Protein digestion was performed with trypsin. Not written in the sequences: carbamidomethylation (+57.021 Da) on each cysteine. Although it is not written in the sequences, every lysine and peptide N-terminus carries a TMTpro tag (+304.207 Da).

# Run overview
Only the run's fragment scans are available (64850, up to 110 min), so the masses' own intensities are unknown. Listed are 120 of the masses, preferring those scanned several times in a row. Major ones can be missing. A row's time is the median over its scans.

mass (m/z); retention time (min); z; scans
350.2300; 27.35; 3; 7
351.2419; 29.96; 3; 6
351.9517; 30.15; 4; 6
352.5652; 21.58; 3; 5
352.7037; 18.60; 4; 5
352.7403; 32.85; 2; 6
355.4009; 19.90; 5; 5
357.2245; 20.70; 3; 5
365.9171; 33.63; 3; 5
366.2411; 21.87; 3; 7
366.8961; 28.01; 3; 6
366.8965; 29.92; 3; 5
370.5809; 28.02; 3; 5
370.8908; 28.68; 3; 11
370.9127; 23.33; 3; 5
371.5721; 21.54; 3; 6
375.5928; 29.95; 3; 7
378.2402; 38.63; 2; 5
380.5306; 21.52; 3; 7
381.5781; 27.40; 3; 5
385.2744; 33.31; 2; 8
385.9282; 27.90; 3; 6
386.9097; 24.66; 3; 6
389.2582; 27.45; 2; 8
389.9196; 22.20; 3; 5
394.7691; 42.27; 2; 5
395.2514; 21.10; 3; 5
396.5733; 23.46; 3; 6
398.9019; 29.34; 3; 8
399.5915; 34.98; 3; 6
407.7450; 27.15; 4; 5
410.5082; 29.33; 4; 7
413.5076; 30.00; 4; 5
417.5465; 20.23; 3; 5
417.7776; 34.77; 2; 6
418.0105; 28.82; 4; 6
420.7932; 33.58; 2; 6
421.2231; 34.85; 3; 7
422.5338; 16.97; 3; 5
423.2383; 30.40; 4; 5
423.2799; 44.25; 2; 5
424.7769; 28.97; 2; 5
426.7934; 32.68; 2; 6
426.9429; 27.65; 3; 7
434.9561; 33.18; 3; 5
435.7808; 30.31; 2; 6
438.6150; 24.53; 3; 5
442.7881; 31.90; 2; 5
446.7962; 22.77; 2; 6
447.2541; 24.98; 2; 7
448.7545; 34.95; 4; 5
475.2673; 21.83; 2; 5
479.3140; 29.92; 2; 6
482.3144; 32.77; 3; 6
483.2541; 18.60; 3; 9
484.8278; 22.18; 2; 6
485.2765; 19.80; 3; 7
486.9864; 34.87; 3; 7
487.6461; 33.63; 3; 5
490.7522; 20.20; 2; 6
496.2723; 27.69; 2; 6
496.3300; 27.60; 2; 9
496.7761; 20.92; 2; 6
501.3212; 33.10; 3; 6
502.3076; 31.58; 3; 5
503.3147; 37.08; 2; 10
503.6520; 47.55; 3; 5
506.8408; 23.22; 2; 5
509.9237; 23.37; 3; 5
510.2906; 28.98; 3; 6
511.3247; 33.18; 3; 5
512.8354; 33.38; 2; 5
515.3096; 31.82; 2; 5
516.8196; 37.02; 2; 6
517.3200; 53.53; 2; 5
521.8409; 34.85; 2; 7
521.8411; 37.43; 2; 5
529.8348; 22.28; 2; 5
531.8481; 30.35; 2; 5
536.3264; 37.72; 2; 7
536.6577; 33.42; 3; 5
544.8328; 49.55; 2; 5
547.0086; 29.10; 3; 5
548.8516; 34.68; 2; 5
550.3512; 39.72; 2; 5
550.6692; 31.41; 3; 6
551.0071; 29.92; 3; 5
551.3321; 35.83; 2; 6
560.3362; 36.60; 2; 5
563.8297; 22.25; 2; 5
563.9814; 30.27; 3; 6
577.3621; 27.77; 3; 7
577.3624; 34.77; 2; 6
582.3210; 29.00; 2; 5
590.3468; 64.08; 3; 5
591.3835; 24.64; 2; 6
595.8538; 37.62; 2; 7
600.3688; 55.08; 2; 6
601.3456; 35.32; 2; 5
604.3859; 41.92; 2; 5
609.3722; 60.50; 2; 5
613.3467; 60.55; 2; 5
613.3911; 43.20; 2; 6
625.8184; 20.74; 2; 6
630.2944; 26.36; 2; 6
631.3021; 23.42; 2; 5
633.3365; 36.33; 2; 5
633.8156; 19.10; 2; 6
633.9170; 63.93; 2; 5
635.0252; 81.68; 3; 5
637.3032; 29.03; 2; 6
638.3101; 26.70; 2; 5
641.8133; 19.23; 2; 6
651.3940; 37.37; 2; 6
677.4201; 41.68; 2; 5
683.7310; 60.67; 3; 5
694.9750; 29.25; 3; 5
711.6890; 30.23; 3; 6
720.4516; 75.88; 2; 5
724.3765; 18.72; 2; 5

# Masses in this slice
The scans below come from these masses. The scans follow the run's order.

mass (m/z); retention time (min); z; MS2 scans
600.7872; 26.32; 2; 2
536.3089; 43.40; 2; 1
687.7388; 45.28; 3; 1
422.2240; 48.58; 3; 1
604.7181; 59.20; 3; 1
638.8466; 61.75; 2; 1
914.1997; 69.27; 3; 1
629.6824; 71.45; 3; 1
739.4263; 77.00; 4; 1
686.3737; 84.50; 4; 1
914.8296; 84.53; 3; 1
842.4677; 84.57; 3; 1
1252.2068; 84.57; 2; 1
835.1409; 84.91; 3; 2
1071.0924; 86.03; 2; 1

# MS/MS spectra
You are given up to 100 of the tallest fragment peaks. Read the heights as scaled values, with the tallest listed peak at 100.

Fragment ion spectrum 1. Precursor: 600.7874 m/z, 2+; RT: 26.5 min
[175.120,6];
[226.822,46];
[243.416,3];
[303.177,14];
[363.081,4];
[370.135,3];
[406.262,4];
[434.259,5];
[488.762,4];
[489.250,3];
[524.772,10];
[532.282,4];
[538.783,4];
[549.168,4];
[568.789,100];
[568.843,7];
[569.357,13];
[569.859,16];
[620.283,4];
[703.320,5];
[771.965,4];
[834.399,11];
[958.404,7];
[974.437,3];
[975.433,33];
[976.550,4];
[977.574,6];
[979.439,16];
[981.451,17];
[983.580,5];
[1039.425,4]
Call: EM[Oxidation]MGEQR - very likely
Ions assigned:
* 175.120 = y1
* 303.177 = y2
* 406.262 = a1
* 434.259 = b1
* 568.789 = prec-CH4SO++
* 620.283 = y5
* 703.320 = y6-CH4SO
* 834.399 = b5-CH4SO

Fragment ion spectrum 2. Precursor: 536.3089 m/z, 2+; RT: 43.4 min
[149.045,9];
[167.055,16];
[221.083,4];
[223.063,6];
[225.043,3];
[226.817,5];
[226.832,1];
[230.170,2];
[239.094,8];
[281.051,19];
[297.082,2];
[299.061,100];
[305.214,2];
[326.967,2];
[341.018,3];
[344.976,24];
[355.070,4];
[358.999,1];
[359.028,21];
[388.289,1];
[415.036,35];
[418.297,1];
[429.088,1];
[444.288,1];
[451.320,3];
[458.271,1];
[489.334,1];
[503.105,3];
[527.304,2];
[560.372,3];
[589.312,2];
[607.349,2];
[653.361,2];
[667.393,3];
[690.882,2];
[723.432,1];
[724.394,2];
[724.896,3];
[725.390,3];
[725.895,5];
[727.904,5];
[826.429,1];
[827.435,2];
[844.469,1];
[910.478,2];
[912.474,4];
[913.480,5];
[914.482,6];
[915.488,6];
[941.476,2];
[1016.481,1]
Call: unknown

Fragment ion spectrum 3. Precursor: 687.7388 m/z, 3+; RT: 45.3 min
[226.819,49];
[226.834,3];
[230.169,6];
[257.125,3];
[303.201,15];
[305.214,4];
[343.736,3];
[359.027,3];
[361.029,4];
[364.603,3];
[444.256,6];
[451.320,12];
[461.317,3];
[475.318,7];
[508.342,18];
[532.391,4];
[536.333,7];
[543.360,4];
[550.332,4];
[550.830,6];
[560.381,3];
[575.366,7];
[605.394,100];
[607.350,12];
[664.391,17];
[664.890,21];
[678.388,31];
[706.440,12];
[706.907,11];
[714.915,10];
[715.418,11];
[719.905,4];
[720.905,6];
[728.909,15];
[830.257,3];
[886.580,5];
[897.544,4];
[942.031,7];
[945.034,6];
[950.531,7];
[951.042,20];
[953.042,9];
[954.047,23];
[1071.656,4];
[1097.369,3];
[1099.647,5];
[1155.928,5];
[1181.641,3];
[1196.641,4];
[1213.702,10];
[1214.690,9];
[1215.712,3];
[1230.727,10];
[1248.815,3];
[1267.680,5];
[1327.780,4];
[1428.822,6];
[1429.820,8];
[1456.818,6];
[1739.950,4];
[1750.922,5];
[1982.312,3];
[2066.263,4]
Call: not identified

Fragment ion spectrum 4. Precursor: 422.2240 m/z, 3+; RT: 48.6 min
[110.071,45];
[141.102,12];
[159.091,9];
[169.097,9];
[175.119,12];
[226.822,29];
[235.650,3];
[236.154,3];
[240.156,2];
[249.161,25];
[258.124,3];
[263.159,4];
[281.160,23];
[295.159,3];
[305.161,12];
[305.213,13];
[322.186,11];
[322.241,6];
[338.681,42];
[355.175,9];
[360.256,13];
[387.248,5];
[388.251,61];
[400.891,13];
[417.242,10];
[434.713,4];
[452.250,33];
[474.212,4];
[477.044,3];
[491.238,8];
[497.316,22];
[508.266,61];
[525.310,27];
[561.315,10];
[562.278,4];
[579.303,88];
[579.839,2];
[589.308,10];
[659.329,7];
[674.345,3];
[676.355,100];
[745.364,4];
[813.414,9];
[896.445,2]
Call: M[Oxidation]HPAWFR - near certain
Ions assigned:
* 110.071 = imm H
* 141.102 = int(PA-CO)
* 159.091 = imm W
* 169.097 = int(PA)
* 175.119 = y1
* 258.124 = int(AW)
* 295.159 = b2++
* 305.161 = y2-NH3
* 305.213 = whole tag
* 322.186 = y2
* 338.681 = y5++
* 355.175 = int(PAW)
* 400.891 = prec-CH4SO+++
* 452.250 = b1
* 491.238 = y3-NH3
* 508.266 = y3
* 525.310 = b2-CH4SO
* 561.315 = a2
* 562.278 = y4-NH3
* 579.303 = y4
* 589.308 = b2
* 659.329 = y5-NH3
* 676.355 = y5
* 813.414 = y6

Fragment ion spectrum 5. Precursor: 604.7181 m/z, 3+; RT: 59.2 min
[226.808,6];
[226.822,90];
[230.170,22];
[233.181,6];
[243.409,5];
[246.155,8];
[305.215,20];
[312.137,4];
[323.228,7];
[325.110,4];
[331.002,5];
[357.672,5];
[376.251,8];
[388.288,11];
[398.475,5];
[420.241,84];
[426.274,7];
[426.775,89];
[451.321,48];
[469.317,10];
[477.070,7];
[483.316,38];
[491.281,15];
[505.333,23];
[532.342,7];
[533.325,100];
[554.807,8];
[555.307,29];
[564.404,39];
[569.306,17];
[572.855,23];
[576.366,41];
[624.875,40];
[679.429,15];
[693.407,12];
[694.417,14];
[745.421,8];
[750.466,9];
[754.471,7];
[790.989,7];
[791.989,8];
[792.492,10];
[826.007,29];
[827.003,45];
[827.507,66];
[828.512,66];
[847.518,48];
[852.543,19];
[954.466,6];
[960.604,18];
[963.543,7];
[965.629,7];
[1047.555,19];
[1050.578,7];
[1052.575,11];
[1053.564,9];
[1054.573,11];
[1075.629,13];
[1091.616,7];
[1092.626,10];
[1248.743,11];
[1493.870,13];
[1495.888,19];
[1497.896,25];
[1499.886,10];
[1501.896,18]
Call: KDLPADLK - near certain
Ions assigned:
* 305.215 = whole tag
* 426.775 = b2++
* 451.321 = y1
* 483.316 = b3++
* 564.404 = y2
* 624.875 = b6++
* 679.429 = y3
* 750.466 = y4
* 847.518 = y5
* 852.543 = b2
* 960.604 = y6
* 965.629 = b3
* 1075.629 = y7
* 1248.743 = b6

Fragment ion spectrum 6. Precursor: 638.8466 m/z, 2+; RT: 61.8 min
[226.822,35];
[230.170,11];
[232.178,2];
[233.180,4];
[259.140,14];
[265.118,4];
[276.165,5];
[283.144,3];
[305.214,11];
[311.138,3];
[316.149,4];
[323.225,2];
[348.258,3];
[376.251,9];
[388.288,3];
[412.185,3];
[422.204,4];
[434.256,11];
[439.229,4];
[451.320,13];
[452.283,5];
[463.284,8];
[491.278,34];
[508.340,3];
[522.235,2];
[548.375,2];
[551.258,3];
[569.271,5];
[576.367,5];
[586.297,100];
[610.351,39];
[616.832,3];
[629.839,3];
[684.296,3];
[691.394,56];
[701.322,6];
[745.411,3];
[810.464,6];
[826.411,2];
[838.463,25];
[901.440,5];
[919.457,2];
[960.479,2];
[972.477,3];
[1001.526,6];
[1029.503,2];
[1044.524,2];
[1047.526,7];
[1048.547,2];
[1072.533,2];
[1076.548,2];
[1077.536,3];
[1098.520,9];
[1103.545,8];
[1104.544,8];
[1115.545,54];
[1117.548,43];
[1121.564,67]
Call: ASLDFYTR - near certain
Ions assigned:
* 259.140 = y2-NH3
* 276.165 = y2
* 305.214 = whole tag
* 316.149 = int(SLD)
* 348.258 = a1
* 376.251 = b1
* 412.185 = int(FYT)
* 422.204 = y3-NH3
* 439.229 = y3
* 463.284 = b2
* 548.375 = a3
* 569.271 = y4-NH3
* 576.367 = b3
* 586.297 = y4
* 629.839 = prec-H2O++
* 684.296 = y5-NH3
* 691.394 = b4
* 701.322 = y5
* 810.464 = a5
* 838.463 = b5
* 901.440 = y7
* 1001.526 = b6

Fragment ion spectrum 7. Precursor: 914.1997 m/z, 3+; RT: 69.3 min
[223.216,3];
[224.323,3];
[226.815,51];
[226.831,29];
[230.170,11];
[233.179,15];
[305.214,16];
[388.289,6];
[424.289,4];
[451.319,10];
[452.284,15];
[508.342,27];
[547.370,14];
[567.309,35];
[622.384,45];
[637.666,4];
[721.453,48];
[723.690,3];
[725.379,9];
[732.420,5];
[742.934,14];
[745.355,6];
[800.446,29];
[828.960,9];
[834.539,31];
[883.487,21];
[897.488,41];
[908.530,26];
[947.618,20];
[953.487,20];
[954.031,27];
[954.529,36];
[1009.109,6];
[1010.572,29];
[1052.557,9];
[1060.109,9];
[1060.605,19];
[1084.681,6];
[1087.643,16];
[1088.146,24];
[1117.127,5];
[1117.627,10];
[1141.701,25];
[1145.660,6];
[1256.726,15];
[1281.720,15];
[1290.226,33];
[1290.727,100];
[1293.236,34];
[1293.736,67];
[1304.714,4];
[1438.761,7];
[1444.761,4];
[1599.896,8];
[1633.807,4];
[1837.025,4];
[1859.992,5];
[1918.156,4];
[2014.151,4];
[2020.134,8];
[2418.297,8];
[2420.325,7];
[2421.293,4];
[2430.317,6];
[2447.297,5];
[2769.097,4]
Call: FDGTVEVKDGHLIVNGK - near certain
Ions assigned:
* 305.214 = whole tag
* 424.289 = a1
* 451.319 = y1
* 452.284 = b1
* 508.342 = y2
* 567.309 = b2
* 622.384 = y3
* 721.453 = y4
* 725.379 = b4
* 742.934 = b8++
* 800.446 = b9++
* 828.960 = b10++
* 834.539 = y5
* 897.488 = b11++
* 908.530 = prec-NH3+++
* 947.618 = y6
* 953.487 = b6
* 954.031 = b12++
* 954.529 = b12++ M+1
* 1010.572 = b13++
* 1052.557 = b7
* 1060.109 = b14++
* 1060.605 = b14++ M+1
* 1084.681 = y7
* 1087.643 = y15++
* 1088.146 = y15++ M+1
* 1117.127 = b15++
* 1117.627 = b15++ M+1
* 1141.701 = y8
* 1256.726 = y9
* 1599.896 = b9
* 2020.134 = b13

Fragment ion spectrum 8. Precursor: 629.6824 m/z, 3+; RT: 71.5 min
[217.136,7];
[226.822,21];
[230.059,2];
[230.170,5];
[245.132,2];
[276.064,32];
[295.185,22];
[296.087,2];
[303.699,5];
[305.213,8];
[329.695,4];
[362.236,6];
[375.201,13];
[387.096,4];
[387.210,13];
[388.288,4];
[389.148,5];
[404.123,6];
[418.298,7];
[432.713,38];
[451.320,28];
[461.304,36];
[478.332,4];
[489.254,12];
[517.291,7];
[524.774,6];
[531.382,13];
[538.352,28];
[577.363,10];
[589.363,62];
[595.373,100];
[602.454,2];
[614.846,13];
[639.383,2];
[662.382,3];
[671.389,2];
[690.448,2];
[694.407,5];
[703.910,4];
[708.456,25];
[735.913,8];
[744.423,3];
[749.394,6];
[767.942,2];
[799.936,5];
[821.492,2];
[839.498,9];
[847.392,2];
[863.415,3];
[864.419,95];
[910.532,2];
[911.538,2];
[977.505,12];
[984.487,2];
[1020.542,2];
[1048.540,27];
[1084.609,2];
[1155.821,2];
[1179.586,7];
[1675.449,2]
Call: GVQCDLAMIGSK - near certain
Ions assigned:
* 217.136 = int(MI-CO)
* 245.132 = int(MI)
* 276.064 = int(CD)
* 305.213 = whole tag
* 362.236 = b1
* 389.148 = int(CDL)
* 404.123 = int(QCD)
* 451.320 = y1
* 461.304 = b2
* 538.352 = y2
* 577.363 = y3-H2O
* 589.363 = b3
* 595.373 = y3
* 690.448 = y4-H2O
* 708.456 = y4
* 749.394 = b4
* 821.492 = y5-H2O
* 839.498 = y5
* 847.392 = b5-NH3
* 864.419 = b5
* 910.532 = y6
* 911.538 = y6 M+1
* 977.505 = b6
* 1020.542 = a7
* 1048.540 = b7
* 1179.586 = b8

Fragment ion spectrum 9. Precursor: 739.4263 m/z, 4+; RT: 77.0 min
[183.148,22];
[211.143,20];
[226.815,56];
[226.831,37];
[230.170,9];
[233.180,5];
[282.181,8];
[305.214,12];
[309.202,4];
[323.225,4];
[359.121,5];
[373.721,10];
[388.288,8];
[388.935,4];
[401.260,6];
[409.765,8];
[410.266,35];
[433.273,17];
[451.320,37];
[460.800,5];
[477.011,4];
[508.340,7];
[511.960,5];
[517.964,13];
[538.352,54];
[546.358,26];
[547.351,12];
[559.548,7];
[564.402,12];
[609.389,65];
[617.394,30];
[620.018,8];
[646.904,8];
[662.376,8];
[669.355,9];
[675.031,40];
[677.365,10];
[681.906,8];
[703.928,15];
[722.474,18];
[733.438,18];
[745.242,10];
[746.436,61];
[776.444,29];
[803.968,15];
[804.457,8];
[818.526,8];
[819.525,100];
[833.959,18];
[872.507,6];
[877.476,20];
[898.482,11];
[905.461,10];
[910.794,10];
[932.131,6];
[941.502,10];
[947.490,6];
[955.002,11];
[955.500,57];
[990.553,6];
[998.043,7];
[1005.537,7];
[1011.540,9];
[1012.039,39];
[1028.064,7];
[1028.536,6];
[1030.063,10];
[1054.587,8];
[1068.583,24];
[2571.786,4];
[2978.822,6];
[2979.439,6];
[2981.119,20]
Call: QLAEMQNKDENLLPLASK - near certain
Ions assigned:
* 183.148 = int(LP-CO)
* 211.143 = int(LP)
* 282.181 = int(PLA)
* 305.214 = whole tag
* 359.121 = int(DEN)
* 401.260 = y5-H2O++
* 410.266 = y5++
* 433.273 = b1
* 451.320 = y1
* 538.352 = y2
* 546.358 = b2
* 547.351 = int(NK)
* 609.389 = y3
* 617.394 = b3
* 662.376 = int(NKD)
* 722.474 = y4
* 746.436 = b4
* 776.444 = b8++
* 819.525 = y5
* 833.959 = b9++
* 877.476 = b5
* 898.482 = b10++
* 955.500 = b11++
* 1005.537 = b6
* 1012.039 = b12++
* 1068.583 = b13++

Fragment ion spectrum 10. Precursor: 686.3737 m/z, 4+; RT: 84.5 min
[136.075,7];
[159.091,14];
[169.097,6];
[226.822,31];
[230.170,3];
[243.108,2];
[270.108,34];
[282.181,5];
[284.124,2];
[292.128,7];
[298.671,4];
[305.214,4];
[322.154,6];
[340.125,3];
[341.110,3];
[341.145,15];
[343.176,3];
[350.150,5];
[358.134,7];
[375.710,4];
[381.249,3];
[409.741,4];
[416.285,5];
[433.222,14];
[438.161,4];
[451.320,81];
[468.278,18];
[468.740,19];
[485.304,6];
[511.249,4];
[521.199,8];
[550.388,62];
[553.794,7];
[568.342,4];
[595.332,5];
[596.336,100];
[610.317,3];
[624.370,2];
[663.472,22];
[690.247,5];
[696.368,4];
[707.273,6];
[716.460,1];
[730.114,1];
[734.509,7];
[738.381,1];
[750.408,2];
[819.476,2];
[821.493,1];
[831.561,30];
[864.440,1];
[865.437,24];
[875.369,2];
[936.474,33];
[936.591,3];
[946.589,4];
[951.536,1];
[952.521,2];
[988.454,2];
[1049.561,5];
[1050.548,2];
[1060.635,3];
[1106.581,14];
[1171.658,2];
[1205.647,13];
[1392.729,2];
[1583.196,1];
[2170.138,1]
Call: YQPGDALGVWYQNDPALVK - near certain
Ions assigned:
* 136.075 = imm Y
* 159.091 = imm W
* 169.097 = int(PA)
* 243.108 = int(QN)
* 270.108 = int(PGD)
* 282.181 = int(PAL)
* 284.124 = int(DPA)
* 292.128 = int(YQ)
* 305.214 = whole tag
* 322.154 = int(WY-CO)
* 341.145 = int(PGDA)
* 343.176 = int(GVW)
* 350.150 = int(WY)
* 358.134 = int(QND)
* 381.249 = int(PALV)
* 416.285 = y5++
* 451.320 = y1
* 468.278 = b1
* 511.249 = int(PGDALG)
* 521.199 = int(YQND)
* 550.388 = y2
* 568.342 = a2
* 596.336 = b2
* 663.472 = y3
* 734.509 = y4
* 750.408 = b4
* 831.561 = y5
* 865.437 = b5
* 936.474 = b6
* 946.589 = y6
* 1049.561 = b7
* 1060.635 = y7
* 1106.581 = b8
* 1171.658 = y8-NH3
* 1205.647 = b9

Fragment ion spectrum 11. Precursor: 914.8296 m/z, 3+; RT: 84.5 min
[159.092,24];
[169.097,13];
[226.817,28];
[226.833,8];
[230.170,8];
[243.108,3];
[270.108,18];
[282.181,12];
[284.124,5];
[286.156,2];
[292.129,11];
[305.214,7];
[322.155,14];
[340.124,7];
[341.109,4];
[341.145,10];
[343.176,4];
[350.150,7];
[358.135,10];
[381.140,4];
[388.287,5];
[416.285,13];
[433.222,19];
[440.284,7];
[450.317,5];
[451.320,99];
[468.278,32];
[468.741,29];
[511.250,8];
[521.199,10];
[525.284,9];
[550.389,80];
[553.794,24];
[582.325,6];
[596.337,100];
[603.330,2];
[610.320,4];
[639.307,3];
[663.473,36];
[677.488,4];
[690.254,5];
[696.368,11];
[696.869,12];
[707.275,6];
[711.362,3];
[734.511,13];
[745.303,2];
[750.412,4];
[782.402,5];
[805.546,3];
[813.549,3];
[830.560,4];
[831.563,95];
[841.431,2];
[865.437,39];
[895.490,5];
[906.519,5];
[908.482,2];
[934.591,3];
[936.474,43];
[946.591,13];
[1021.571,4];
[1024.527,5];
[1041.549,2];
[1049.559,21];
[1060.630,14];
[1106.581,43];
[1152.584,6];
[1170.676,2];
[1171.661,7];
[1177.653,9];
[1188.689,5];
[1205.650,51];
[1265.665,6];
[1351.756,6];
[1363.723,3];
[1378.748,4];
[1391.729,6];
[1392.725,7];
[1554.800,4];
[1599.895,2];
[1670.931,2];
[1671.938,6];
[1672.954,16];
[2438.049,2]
Same neutral mass as scan 10, in a different charge state and at about the same time. The peaks in common include that scan's y1, y2, y3, y4, y5, y5++, y6 and y7.
Call: YQPGDALGVWYQNDPALVK - near certain
Ions assigned:
* 159.092 = imm W
* 169.097 = int(PA)
* 243.108 = int(QN)
* 270.108 = int(PGD)
* 282.181 = int(PAL)
* 284.124 = int(DPA)
* 286.156 = int(VW)
* 292.129 = int(YQ)
* 305.214 = whole tag
* 322.155 = int(WY-CO)
* 341.145 = int(PGDA)
* 343.176 = int(GVW)
* 350.150 = int(WY)
* 358.135 = int(QND)
* 416.285 = y5++
* 440.284 = a1
* 451.320 = y1
* 468.278 = b1
* 511.250 = int(PGDALG)
* 521.199 = int(YQND)
* 550.389 = y2
* 596.337 = b2
* 663.473 = y3
* 734.511 = y4
* 750.412 = b4
* 831.563 = y5
* 865.437 = b5
* 895.490 = y13-NH3++
* 908.482 = a6
* 936.474 = b6
* 946.591 = y6
* 1021.571 = a7
* 1049.559 = b7
* 1060.630 = y7
* 1106.581 = b8
* 1170.676 = y8-H2O
* 1171.661 = y8-NH3
* 1177.653 = a9
* 1188.689 = y8
* 1205.650 = b9
* 1351.756 = y9
* 1391.729 = b10
* 1392.725 = b10 M+1
* 1554.800 = b11

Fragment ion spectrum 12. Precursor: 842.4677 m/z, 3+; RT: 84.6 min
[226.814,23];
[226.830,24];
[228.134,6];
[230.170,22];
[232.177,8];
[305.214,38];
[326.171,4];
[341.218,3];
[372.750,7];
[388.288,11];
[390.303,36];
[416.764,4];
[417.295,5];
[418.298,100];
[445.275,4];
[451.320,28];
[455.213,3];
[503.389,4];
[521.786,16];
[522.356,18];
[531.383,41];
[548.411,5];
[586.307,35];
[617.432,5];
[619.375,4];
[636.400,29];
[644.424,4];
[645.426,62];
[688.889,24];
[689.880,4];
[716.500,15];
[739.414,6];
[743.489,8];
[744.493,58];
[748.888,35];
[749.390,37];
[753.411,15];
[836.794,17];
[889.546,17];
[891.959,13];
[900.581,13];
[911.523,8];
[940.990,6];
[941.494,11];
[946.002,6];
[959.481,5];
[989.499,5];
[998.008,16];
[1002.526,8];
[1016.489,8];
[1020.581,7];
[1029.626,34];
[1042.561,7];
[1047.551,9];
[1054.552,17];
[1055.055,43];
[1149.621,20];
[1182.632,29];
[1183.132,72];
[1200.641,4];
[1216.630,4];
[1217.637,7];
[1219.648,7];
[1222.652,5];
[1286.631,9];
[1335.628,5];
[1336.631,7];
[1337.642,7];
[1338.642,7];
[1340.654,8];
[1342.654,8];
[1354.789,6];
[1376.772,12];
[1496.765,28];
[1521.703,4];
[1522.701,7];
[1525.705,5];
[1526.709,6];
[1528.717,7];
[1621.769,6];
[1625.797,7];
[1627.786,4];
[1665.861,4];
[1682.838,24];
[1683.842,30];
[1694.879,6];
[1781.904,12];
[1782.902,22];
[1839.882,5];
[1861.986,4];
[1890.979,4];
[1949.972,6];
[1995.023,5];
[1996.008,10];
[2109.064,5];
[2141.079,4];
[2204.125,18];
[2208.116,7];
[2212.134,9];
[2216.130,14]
Call: IINVVGEPIDEMGPVNAK with a sodium ion in place of a proton (+21.982 Da); the site is not settled - very likely
Ions assigned:
* 228.134 = int(IN)
* 305.214 = whole tag
* 390.303 = a1
* 416.764 = y5++
* 418.298 = b1
* 445.275 = y6++
* 451.320 = y1
* 503.389 = a2
* 522.356 = y2
* 531.383 = b2
* 617.432 = a3
* 619.375 = y3-NH3
* 636.400 = y3
* 645.426 = b3
* 716.500 = a4
* 744.493 = b4
* 748.888 = y11++
* 749.390 = y11++ M+1
* 836.794 = prec-NH3+++
* 889.546 = y6
* 900.581 = b6
* 940.990 = y15++
* 941.494 = y15++ M+1
* 989.499 = y16-NH3++
* 998.008 = y16++
* 1020.581 = y7
* 1029.626 = b7
* 1054.552 = y17++
* 1055.055 = y17++ M+1
* 1149.621 = y8
* 1286.631 = y9
* 1376.772 = b10
* 1496.765 = y11
* 1682.838 = y13
* 1683.842 = y13 M+1
* 1781.904 = y14
* 1782.902 = y14 M+1
* 1995.023 = y16

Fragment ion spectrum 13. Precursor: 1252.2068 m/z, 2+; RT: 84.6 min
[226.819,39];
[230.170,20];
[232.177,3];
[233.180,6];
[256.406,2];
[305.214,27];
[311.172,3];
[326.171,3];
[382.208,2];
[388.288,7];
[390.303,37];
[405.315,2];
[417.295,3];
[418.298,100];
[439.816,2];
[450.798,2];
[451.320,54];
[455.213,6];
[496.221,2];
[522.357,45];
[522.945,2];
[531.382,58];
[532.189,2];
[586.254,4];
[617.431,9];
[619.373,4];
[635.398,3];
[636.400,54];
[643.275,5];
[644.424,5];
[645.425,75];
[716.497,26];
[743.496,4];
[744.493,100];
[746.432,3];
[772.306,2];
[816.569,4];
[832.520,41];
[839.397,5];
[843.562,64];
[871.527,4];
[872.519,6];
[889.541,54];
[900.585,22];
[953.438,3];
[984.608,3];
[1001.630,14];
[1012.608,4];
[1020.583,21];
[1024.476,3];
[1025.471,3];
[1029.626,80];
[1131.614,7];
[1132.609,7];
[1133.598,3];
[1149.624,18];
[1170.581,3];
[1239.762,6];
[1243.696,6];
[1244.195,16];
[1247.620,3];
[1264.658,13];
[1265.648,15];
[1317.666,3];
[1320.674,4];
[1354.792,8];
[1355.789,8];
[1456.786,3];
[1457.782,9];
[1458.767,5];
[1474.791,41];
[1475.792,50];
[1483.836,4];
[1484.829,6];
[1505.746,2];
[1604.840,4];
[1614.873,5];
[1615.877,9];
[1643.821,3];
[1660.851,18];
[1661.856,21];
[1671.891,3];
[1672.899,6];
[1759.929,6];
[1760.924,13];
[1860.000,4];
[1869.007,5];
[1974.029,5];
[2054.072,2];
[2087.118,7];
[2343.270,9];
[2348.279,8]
Relative to scan 12, the neutral mass is about 21.98 Da lighter. Recurring here: scan 12's b6, b7, y1, y2, y3, y6, y7 and y8. Shifted by that mass: that scan's b10 to 1354.792, y9 to 1264.658, y11 to 1474.791, y13 to 1660.851, y14 to 1759.929.
Call: IINVVGEPIDEMGPVNAK - near certain
Ions assigned:
* 305.214 = whole tag
* 311.172 = int(PVN)
* 326.171 = int(PID)
* 382.208 = int(PVNA)
* 390.303 = a1
* 418.298 = b1
* 451.320 = y1
* 455.213 = int(EPID)
* 522.357 = y2
* 531.382 = b2
* 586.254 = int(PIDEM)
* 617.431 = a3
* 619.373 = y3-NH3
* 636.400 = y3
* 643.275 = int(PIDEMG)
* 645.425 = b3
* 716.497 = a4
* 744.493 = b4
* 832.520 = y5
* 843.562 = b5
* 872.519 = y6-NH3
* 889.541 = y6
* 900.585 = b6
* 1001.630 = a7
* 1012.608 = b7-NH3
* 1020.583 = y7
* 1029.626 = b7
* 1131.614 = y8-H2O
* 1132.609 = y8-NH3
* 1149.624 = y8
* 1239.762 = b9
* 1243.696 = prec-NH3++
* 1244.195 = prec-NH3++ M+1
* 1247.620 = y9-NH3
* 1264.658 = y9
* 1354.792 = b10
* 1355.789 = b10 M+1
* 1456.786 = y11-H2O
* 1474.791 = y11
* 1475.792 = y11 M+1
* 1483.836 = b11
* 1484.829 = b11 M+1
* 1614.873 = b12
* 1615.877 = b12 M+1
* 1643.821 = y13-NH3
* 1660.851 = y13
* 1661.856 = y13 M+1
* 1671.891 = b13
* 1759.929 = y14

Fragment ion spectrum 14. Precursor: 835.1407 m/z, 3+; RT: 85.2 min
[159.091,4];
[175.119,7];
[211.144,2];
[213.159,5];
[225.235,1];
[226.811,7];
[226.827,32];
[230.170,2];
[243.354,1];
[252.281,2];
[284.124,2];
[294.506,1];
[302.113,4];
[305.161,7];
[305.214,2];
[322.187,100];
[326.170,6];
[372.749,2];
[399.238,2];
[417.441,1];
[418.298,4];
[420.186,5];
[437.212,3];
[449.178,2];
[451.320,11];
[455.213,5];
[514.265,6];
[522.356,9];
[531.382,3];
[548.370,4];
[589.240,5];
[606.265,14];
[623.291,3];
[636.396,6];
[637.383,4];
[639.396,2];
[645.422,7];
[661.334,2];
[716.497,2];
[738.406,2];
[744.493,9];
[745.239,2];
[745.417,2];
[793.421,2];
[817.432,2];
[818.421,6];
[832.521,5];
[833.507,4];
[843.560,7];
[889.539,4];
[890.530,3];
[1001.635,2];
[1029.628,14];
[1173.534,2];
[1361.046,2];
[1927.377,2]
Same neutral mass as scan 13, in a different charge state. Shared peaks include scan 13's b4, b5, b7, y1, y2, y3, y5 and y6.
Call: IINVVGEPIDEMGPVNAK - near certain
Ions assigned:
* 284.124 = int(GEP)
* 305.214 = whole tag
* 326.170 = int(PID)
* 418.298 = b1
* 451.320 = y1
* 455.213 = int(EPID)
* 522.356 = y2
* 531.382 = b2
* 636.396 = y3
* 645.422 = b3
* 716.497 = a4
* 744.493 = b4
* 793.421 = y12-H2O++
* 832.521 = y5
* 843.560 = b5
* 889.539 = y6
* 1001.635 = a7
* 1029.628 = b7

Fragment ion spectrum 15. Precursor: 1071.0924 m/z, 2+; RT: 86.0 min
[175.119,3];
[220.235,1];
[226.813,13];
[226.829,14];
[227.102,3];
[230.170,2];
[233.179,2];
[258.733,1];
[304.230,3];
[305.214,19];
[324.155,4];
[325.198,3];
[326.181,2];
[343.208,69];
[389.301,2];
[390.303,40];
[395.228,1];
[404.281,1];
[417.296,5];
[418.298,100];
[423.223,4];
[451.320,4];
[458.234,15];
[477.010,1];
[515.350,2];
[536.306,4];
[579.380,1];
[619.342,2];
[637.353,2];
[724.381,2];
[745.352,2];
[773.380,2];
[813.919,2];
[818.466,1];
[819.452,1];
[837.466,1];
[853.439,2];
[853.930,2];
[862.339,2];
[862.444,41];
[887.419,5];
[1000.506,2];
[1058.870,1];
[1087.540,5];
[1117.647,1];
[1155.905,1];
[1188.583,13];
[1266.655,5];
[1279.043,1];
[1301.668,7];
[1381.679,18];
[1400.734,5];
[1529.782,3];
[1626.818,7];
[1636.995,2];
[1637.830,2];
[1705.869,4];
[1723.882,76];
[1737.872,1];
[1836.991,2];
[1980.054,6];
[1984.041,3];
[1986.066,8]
Call: IPPEVLTSLNSIDDPAR - near certain
Ions assigned:
* 175.119 = y1
* 227.102 = int(PE)
* 305.214 = whole tag
* 324.155 = int(PPE)
* 325.198 = y3-H2O
* 326.181 = y3-NH3
* 343.208 = y3
* 390.303 = a1
* 418.298 = b1
* 423.223 = int(PPEV)
* 458.234 = y4
* 515.350 = b2
* 536.306 = int(PPEVL)
* 637.353 = int(PPEVLT)
* 773.380 = y7
* 813.919 = y15++
* 853.439 = y16-H2O++
* 853.930 = y16-NH3++
* 862.444 = y16++
* 887.419 = y8
* 1000.506 = y9
* 1087.540 = y10
* 1188.583 = y11
* 1301.668 = y12
* 1400.734 = y13
* 1529.782 = y14
* 1626.818 = y15
* 1705.869 = y16-H2O
* 1723.882 = y16

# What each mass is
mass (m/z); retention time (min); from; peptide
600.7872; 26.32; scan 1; EM[Oxidation]MGEQR
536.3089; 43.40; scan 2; unknown
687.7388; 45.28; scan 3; unknown
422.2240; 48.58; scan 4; M[Oxidation]HPAWFR
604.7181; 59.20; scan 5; KDLPADLK
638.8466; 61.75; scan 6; ASLDFYTR
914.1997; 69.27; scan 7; FDGTVEVKDGHLIVNGK
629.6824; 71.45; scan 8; GVQCDLAMIGSK
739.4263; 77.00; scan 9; QLAEMQNKDENLLPLASK
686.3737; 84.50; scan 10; YQPGDALGVWYQNDPALVK
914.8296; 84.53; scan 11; YQPGDALGVWYQNDPALVK
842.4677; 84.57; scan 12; IINVVGEPIDEMGPVNAK with a sodium ion in place of a proton (+21.982 Da) (unlocalised)
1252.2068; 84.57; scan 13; IINVVGEPIDEMGPVNAK
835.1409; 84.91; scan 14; IINVVGEPIDEMGPVNAK
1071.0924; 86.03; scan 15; IPPEVLTSLNSIDDPAR